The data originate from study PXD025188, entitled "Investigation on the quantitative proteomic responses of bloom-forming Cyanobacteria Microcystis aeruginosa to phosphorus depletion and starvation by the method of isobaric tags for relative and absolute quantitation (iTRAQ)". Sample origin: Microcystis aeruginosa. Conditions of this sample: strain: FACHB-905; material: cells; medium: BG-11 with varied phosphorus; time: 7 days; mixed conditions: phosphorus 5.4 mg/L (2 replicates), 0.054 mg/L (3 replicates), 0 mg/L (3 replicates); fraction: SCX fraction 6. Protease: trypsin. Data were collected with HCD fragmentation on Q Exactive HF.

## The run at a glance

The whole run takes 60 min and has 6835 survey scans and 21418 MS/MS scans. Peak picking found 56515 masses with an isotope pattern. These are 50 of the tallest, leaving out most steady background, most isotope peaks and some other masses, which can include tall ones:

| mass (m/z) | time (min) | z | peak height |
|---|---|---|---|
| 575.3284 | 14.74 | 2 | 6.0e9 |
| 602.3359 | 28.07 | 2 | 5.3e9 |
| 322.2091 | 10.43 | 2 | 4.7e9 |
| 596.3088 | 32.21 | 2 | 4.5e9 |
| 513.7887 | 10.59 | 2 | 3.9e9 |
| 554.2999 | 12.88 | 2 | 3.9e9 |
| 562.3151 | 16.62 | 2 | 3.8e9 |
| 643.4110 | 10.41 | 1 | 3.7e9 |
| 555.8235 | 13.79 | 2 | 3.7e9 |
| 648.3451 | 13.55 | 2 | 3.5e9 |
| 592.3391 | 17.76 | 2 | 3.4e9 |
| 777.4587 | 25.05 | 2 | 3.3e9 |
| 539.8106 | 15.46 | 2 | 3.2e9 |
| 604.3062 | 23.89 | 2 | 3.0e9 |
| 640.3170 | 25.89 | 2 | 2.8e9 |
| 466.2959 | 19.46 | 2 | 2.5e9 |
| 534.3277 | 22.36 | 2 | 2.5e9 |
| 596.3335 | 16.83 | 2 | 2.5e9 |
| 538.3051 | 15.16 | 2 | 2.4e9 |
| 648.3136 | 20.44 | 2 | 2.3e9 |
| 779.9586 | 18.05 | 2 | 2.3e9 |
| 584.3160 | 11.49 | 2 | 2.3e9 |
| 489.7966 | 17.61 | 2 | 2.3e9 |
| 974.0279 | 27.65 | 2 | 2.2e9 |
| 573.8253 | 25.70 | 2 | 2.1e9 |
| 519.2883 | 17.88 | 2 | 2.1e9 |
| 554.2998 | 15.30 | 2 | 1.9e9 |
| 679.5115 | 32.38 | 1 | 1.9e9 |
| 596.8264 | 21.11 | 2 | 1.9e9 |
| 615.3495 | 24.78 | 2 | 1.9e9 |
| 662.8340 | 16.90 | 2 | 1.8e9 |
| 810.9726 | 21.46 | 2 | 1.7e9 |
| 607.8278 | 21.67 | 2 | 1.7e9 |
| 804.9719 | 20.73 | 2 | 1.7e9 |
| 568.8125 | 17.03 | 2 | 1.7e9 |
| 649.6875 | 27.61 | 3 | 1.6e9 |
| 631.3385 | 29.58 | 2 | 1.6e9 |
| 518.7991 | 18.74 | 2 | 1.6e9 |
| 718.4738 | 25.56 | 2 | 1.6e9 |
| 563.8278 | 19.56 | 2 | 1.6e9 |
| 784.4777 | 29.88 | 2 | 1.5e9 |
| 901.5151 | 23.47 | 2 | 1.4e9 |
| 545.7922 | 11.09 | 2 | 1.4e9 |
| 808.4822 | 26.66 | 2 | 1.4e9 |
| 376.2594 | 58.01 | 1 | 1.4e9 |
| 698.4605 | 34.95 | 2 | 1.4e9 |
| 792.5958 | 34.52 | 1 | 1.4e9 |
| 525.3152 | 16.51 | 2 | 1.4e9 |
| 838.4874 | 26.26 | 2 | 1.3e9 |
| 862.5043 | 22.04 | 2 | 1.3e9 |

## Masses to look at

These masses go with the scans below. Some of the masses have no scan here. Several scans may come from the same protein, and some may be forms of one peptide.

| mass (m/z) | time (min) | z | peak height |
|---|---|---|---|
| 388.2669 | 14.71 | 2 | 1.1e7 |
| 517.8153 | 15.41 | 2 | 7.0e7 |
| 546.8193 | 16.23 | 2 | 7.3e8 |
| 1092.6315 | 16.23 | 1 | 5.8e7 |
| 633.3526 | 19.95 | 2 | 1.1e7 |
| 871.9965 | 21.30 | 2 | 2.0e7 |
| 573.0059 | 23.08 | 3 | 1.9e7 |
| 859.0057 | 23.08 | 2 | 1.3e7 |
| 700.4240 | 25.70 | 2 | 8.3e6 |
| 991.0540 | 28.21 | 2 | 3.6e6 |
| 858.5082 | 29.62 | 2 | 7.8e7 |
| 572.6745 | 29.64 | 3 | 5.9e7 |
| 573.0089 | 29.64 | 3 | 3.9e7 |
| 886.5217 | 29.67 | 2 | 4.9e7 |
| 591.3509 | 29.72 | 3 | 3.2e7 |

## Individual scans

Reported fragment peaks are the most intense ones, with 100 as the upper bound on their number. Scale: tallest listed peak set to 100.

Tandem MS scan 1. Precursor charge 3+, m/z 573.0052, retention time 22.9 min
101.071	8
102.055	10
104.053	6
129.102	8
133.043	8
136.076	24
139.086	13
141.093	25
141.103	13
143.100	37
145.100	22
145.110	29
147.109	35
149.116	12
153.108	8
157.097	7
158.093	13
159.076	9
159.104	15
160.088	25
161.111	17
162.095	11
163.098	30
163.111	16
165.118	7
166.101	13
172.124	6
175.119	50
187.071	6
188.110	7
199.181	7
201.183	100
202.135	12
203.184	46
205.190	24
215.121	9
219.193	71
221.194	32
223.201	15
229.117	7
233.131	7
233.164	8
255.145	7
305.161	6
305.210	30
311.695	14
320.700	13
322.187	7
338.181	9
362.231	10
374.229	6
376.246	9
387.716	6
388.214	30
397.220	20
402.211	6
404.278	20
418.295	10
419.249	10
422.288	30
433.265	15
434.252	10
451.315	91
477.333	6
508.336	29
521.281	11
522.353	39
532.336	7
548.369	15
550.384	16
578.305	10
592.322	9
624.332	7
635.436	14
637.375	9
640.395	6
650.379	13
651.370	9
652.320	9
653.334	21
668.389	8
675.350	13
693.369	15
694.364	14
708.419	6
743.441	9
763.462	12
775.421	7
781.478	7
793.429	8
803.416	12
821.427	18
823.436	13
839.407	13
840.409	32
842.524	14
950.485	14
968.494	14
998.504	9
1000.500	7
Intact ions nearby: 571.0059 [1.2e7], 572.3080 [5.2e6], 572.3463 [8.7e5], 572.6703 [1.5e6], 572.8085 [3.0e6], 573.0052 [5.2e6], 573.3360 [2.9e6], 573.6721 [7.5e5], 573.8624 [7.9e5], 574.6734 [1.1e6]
Likeliest peptide: (+304.21)-GSEGSVFILAK(+304.21) isolated at M+1
Match probability: 85%
Competing matches: none of these (15%)
Peak labels:
* 102.055 = immonium E
* 305.210 = tag ion
* 362.231 = b1
* 451.315 = y1
* 522.353 = y2
* 532.336 = y7-H2O++
* 578.305 = b3
* 635.436 = y3
* 793.429 = a6
* 803.416 = b6-H2O
* 821.427 = b6
* 950.485 = b7-H2O
* 968.494 = b7

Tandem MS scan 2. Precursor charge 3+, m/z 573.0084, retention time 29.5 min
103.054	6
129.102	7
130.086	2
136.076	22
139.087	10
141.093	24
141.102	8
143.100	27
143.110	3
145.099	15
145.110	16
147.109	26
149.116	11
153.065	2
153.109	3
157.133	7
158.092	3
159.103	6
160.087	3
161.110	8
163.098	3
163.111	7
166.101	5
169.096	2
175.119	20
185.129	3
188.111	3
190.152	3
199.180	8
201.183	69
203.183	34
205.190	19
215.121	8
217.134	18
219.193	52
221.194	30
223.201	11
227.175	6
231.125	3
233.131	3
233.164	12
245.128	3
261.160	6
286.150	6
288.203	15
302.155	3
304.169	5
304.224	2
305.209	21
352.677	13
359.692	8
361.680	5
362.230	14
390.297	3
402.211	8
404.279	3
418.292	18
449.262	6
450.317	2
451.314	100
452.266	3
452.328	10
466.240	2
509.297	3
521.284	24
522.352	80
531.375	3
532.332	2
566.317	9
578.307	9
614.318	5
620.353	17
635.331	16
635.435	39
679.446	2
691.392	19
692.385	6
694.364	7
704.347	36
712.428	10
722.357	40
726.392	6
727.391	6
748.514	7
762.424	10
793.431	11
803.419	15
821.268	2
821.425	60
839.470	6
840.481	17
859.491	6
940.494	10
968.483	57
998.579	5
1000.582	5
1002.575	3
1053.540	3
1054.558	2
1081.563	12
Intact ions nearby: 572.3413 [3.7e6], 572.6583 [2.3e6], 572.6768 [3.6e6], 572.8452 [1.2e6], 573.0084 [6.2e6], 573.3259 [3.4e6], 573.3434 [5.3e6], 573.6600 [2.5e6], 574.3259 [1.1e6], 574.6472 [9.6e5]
Likeliest peptide: (+304.21)-GSEGSVFILAK(+304.21) isolated at M+1
Match probability: 99%
Peak labels:
* 305.209 = tag ion
* 362.230 = b1
* 449.262 = b2
* 451.314 = y1
* 452.266 = y10+++
* 522.352 = y2
* 532.332 = y7-H2O++
* 578.307 = b3
* 635.331 = b4
* 635.435 = y3
* 694.364 = a5
* 704.347 = b5-H2O
* 722.357 = b5
* 748.514 = y4
* 793.431 = a6
* 803.419 = b6-H2O
* 821.425 = b6
* 940.494 = a7
* 968.483 = b7
* 1081.563 = b8

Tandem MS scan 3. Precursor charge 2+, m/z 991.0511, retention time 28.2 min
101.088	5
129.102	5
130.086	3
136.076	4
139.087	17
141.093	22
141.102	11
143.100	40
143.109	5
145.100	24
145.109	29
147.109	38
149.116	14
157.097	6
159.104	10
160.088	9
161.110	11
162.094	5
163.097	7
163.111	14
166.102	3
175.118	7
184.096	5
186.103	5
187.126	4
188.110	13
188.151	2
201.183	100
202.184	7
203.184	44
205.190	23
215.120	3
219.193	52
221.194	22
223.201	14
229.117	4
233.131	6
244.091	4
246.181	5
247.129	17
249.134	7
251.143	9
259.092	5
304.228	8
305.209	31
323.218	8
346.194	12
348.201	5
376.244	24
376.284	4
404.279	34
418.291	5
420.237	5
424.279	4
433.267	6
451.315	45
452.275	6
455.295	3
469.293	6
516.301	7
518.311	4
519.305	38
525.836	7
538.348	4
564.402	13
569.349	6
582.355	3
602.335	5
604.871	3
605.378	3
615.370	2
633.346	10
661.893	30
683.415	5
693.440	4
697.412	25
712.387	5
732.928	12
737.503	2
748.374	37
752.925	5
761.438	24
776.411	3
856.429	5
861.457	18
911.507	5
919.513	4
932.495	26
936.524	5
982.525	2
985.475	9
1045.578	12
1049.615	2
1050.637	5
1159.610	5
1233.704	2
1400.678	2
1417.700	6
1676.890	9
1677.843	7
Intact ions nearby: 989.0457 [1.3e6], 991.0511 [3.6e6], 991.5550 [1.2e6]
Likeliest peptide: (+304.21)-VDNDLALNEELK(+304.21)
Match probability: 99%
Peak labels:
* 305.209 = tag ion
* 376.284 = a1
* 404.279 = b1
* 451.315 = y1
* 516.301 = y6-H2O++
* 519.305 = b2
* 564.402 = y2
* 633.346 = b3
* 693.440 = y3
* 748.374 = b4
* 861.457 = b5
* 932.495 = b6
* 936.524 = y5
* 1045.578 = b7
* 1049.615 = y6
* 1159.610 = b8
* 1400.678 = b10-NH3
* 1417.700 = b10

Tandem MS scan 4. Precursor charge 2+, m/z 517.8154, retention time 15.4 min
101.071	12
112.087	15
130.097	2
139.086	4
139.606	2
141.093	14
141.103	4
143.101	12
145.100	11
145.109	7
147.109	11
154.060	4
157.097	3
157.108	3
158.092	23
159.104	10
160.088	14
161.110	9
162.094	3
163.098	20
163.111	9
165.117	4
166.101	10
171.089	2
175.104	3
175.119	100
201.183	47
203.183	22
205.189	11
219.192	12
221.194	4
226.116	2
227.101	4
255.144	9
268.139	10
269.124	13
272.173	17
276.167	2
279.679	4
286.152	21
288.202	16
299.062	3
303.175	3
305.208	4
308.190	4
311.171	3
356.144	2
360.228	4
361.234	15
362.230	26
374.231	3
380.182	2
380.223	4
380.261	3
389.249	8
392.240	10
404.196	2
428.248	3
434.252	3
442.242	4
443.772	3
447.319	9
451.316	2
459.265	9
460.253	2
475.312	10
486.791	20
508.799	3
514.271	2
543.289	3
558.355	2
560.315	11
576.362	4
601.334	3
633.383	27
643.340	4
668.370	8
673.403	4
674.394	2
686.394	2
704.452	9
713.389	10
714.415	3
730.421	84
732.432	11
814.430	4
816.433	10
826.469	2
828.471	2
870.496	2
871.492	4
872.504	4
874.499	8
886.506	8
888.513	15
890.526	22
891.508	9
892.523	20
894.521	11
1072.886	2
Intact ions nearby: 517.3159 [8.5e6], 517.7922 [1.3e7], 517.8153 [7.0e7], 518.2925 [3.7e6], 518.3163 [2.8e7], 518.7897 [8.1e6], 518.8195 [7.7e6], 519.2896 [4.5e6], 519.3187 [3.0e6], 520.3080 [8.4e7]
Likeliest peptide: (+304.21)-GLTGVQR
Match probability: 80%
Competing matches: none of these (20%)
Peak labels:
* 101.071 = immonium Q
* 112.087 = immonium R-NH3
* 157.108 = y1-H2O
* 158.092 = y1-NH3
* 175.119 = y1
* 286.152 = y2-NH3
* 303.175 = y2
* 305.208 = tag ion
* 362.230 = b1
* 442.242 = y4-NH3
* 447.319 = a2
* 459.265 = y4
* 475.312 = b2
* 508.799 = prec-H2O++
* 543.289 = y5-NH3
* 558.355 = b3-H2O
* 560.315 = y5
* 576.362 = b3
* 633.383 = b4
* 673.403 = y6

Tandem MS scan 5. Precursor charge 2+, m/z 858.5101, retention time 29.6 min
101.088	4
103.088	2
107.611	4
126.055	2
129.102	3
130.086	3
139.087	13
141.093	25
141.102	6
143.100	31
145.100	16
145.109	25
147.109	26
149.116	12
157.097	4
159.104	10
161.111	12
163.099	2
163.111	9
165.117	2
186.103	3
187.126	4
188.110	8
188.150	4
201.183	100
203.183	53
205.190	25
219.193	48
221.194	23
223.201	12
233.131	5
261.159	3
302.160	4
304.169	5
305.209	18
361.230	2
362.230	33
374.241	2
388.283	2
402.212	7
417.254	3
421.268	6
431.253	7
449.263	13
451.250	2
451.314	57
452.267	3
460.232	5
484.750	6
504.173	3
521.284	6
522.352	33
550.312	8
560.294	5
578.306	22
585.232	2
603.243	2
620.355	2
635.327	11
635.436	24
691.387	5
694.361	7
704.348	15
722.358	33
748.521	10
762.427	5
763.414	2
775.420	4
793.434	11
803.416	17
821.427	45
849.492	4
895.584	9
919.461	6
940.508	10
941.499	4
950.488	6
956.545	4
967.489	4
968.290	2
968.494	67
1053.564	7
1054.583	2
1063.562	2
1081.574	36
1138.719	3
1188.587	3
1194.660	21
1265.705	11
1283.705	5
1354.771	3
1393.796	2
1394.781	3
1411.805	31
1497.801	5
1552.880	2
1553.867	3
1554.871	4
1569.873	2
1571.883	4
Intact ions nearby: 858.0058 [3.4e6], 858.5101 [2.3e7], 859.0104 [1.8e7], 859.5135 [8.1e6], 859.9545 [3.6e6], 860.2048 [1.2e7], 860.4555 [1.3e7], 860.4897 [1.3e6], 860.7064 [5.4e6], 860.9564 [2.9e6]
Likeliest peptide: (+304.21)-GSEGSVFILAK(+304.21)
Match probability: 99%
Peak labels:
* 261.159 = FI internal
* 305.209 = tag ion
* 362.230 = b1
* 374.241 = FIL internal
* 421.268 = a2
* 431.253 = b2-H2O
* 449.263 = b2
* 451.314 = y1
* 522.352 = y2
* 550.312 = a3
* 560.294 = b3-H2O
* 578.306 = b3
* 635.327 = b4
* 635.436 = y3
* 694.361 = a5
* 704.348 = b5-H2O
* 722.358 = b5
* 748.521 = y4
* 793.434 = a6
* 803.416 = b6-H2O
* 821.427 = b6
* 849.492 = prec-H2O++
* 895.584 = y5
* 950.488 = b7-H2O
* 968.494 = b7
* 1063.562 = b8-H2O
* 1081.574 = b8
* 1138.719 = y8
* 1194.660 = b9
* 1265.705 = b10
* 1354.771 = y10

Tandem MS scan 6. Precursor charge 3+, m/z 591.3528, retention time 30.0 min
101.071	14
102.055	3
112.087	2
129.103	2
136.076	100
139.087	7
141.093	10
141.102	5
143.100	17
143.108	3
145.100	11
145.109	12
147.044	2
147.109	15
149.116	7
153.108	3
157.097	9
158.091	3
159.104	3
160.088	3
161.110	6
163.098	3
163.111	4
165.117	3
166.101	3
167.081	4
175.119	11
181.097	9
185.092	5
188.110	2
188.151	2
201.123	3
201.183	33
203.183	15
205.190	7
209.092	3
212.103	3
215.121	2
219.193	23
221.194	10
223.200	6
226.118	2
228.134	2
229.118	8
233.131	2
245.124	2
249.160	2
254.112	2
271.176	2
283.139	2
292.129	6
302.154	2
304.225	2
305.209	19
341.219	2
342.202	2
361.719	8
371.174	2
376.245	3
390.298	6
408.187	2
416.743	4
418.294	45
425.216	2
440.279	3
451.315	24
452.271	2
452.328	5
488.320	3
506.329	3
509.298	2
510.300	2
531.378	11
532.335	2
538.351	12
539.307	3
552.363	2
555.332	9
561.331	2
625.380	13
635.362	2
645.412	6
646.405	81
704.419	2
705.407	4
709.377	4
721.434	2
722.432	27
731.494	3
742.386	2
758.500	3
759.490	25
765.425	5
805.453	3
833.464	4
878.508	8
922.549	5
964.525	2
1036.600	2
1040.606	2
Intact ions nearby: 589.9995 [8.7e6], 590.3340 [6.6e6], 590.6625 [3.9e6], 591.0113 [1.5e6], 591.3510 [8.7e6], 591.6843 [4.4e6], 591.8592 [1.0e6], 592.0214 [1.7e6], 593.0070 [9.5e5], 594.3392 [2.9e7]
Likeliest peptide: (+304.21)-IIDIYQPSSK(+304.21)
Match probability: 99%
Peak labels:
* 101.071 = immonium Q
* 136.076 = immonium Y
* 157.097 = PS-CO internal
* 167.081 = PS-H2O internal
* 185.092 = PS internal
* 201.123 = ID-CO internal
* 226.118 = QP internal
* 229.118 = ID internal
* 292.129 = YQ internal
* 305.209 = tag ion
* 342.202 = IDI internal
* 361.719 = y4++
* 390.298 = a1
* 416.743 = y5-H2O++
* 418.294 = b1
* 451.315 = y1
* 531.378 = b2
* 538.351 = y2
* 625.380 = y3
* 646.405 = b3
* 704.419 = y4-H2O
* 705.407 = y4-NH3
* 722.432 = y4
* 731.494 = a4
* 759.490 = b4
* 833.464 = y5-NH3
* 922.549 = b5

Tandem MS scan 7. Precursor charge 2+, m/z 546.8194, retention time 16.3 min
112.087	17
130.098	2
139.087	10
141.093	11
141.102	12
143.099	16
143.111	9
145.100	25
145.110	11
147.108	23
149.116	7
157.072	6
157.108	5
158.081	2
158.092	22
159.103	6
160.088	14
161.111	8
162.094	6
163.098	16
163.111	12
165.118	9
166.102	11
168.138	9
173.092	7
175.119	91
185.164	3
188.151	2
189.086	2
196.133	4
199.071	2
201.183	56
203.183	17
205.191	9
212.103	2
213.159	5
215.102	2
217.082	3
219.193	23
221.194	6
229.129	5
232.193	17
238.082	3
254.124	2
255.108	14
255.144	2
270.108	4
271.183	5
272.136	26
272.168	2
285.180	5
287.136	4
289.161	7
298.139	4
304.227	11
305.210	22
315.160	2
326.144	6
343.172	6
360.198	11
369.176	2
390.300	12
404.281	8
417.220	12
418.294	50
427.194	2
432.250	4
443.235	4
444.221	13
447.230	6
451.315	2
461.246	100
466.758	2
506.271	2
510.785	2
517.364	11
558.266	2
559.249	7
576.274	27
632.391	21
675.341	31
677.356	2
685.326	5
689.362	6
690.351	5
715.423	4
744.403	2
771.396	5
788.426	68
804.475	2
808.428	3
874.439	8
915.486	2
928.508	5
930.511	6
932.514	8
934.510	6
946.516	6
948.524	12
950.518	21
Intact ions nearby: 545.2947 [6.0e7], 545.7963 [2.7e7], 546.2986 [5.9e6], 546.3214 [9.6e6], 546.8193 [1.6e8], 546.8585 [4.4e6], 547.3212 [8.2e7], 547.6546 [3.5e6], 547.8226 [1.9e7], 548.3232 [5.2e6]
Likeliest peptide: (+304.21)-IVDTANR
Match probability: 99%
Peak labels:
* 112.087 = immonium R-NH3
* 157.108 = y1-H2O
* 158.092 = y1-NH3
* 175.119 = y1
* 272.136 = y2-NH3
* 287.136 = TAN internal
* 289.161 = y2
* 305.210 = tag ion
* 343.172 = y3-NH3
* 360.198 = y3
* 390.300 = a1
* 418.294 = b1
* 443.235 = y4-H2O
* 444.221 = y4-NH3
* 461.246 = y4
* 517.364 = b2
* 558.266 = y5-H2O
* 559.249 = y5-NH3
* 576.274 = y5
* 632.391 = b3
* 675.341 = y6
* 715.423 = b4-H2O
* 804.475 = b5

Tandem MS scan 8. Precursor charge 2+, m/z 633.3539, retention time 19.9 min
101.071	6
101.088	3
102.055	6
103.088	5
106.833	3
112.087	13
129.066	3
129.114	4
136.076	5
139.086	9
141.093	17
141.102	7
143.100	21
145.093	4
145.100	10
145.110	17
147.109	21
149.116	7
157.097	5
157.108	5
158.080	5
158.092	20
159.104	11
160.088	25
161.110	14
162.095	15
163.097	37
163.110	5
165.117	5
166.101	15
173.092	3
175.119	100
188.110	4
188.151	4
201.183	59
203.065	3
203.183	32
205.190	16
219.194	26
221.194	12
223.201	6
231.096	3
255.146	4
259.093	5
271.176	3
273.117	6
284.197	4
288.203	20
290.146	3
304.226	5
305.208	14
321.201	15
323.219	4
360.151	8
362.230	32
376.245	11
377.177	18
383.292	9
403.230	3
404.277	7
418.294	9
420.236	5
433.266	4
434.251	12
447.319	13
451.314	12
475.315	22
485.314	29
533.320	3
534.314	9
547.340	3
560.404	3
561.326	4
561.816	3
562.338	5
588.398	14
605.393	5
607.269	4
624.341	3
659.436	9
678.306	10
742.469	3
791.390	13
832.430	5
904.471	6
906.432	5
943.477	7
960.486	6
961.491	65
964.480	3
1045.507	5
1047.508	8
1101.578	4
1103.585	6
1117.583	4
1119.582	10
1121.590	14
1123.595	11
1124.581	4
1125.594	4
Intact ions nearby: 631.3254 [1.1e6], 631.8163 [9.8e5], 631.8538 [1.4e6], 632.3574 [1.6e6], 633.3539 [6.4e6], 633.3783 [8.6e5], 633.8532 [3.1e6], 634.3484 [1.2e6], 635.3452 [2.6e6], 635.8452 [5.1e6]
Likeliest peptide: (+304.21)-GLLATESDR
Match probability: 99%
Peak labels:
* 102.055 = immonium E
* 112.087 = immonium R-NH3
* 129.114 = immonium R
* 157.108 = y1-H2O
* 158.092 = y1-NH3
* 175.119 = y1
* 273.117 = y2-NH3
* 290.146 = y2
* 360.151 = y3-NH3
* 362.230 = b1
* 377.177 = y3
* 447.319 = a2
* 475.315 = b2
* 560.404 = a3
* 588.398 = b3
* 607.269 = y5
* 624.341 = prec-H2O++
* 659.436 = b4
* 678.306 = y6
* 742.469 = b5-H2O
* 791.390 = y7
* 904.471 = y8

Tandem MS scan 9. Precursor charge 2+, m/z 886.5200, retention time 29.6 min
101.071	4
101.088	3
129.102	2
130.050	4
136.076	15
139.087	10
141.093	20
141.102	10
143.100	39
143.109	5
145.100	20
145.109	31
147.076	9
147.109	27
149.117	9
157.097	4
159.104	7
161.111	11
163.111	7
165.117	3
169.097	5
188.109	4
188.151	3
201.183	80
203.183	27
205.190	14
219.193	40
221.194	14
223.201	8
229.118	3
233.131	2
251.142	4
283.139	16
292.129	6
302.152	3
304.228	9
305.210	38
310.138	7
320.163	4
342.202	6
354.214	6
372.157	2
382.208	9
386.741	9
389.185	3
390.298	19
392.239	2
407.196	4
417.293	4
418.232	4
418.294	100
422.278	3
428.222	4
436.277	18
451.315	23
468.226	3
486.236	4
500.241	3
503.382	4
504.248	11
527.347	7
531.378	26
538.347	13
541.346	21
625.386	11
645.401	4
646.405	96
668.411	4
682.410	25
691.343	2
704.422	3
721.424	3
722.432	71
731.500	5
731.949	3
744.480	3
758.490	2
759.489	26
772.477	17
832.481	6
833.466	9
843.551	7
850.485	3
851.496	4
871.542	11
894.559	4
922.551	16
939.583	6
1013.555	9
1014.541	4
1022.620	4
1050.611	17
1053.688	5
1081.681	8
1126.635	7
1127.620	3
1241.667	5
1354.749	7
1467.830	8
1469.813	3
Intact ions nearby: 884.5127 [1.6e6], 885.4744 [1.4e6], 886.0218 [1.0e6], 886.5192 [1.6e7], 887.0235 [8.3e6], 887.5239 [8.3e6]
The same neutral mass as scan 6, in a different charge state and at about the same time. Recurring here: scan 6's b2, b3, b4, b5, y1, y2, y3 and y4.
Likeliest peptide: (+304.21)-IIDIYQPSSK(+304.21)
Match probability: 99%
Peak labels:
* 101.071 = immonium Q
* 136.076 = immonium Y
* 305.210 = tag ion
* 342.202 = IDI internal
* 390.298 = a1
* 418.294 = b1
* 451.315 = y1
* 503.382 = a2
* 531.378 = b2
* 538.347 = y2
* 625.386 = y3
* 646.405 = b3
* 704.422 = y4-H2O
* 722.432 = y4
* 759.489 = b4
* 832.481 = y5-H2O
* 833.466 = y5-NH3
* 850.485 = y5
* 894.559 = a5
* 922.551 = b5
* 1013.555 = y6
* 1022.620 = a6
* 1050.611 = b6
* 1126.635 = y7
* 1241.667 = y8
* 1354.749 = y9

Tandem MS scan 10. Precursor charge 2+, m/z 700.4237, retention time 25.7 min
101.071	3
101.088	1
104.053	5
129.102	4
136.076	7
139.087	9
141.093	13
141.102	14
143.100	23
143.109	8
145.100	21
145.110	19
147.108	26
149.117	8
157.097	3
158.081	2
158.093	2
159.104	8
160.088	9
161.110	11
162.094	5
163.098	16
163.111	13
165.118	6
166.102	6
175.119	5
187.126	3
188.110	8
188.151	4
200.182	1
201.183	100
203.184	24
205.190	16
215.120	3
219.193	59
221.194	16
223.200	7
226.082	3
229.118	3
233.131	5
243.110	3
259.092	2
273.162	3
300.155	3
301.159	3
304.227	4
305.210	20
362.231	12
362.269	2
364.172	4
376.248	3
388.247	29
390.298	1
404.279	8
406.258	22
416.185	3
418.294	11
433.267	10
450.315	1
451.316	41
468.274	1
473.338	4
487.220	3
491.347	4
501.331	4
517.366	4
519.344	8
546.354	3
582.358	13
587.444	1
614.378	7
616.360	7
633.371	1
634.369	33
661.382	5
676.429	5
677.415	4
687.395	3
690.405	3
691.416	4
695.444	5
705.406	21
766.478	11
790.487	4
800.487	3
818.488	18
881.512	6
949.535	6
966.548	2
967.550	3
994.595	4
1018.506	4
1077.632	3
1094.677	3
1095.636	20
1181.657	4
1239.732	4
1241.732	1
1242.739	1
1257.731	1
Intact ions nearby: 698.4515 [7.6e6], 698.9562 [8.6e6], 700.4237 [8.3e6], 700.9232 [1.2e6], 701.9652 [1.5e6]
Likeliest peptide: (+304.21)-TIDALMK(+304.21)
Match probability: 99%
Peak labels:
* 104.053 = immonium M
* 300.155 = IDA internal
* 305.210 = tag ion
* 406.258 = b1
* 451.316 = y1
* 491.347 = a2
* 501.331 = b2-H2O
* 519.344 = b2
* 582.358 = y2
* 616.360 = b3-H2O
* 634.369 = b3
* 677.415 = a4
* 687.395 = b4-H2O
* 691.416 = prec-H2O++
* 695.444 = y3
* 705.406 = b4
* 766.478 = y4
* 800.487 = b5-H2O
* 818.488 = b5
* 881.512 = y5
* 949.535 = b6
* 994.595 = y6

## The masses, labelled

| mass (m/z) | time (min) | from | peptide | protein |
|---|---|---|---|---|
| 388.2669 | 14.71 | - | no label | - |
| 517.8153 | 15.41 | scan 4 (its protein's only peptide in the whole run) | (+304.21)-GLTGVQR (uncertain) | Universal stress protein UspA homolog (B0JPJ6), if the peptide is right (rests on one peptide) |
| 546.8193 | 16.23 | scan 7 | (+304.21)-IVDTANR | rpsJ |
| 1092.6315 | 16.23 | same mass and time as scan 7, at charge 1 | (+304.21)-IVDTANR | rpsJ |
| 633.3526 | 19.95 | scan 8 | (+304.21)-GLLATESDR | Fibrillin (B0JMU2) |
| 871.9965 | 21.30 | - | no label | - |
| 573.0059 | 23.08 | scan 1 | (+304.21)-GSEGSVFILAK(+304.21) isolated at M+1 | Fibrillin (B0JMU2) |
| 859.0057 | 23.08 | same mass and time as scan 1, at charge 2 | (+304.21)-GSEGSVFILAK(+304.21) isolated at M+1 | Fibrillin (B0JMU2) |
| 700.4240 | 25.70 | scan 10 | (+304.21)-TIDALMK(+304.21) | rpsJ |
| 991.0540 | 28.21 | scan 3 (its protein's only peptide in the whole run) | (+304.21)-VDNDLALNEELK(+304.21) | def (rests on one peptide) |
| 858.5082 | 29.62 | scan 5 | (+304.21)-GSEGSVFILAK(+304.21) | Fibrillin (B0JMU2) |
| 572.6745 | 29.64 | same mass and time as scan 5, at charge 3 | (+304.21)-GSEGSVFILAK(+304.21) | Fibrillin (B0JMU2) |
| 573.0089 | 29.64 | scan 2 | (+304.21)-GSEGSVFILAK(+304.21) isolated at M+1 | Fibrillin (B0JMU2) |
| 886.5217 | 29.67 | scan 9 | (+304.21)-IIDIYQPSSK(+304.21) | rpsJ |
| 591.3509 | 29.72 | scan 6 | (+304.21)-IIDIYQPSSK(+304.21) | rpsJ |

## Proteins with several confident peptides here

- Scans 1, 2, 5 and 8: 2 peptides of Fibrillin (MAE_02840, B0JMU2). These scans cover residues 17-25 and 183-193 of its 196 residues.
- Scans 6, 7, 9 and 10: 3 peptides of Small ribosomal subunit protein uS10 (rpsJ, B0JSD9). These scans cover residues 28-34 and 76-92 of its 105 residues.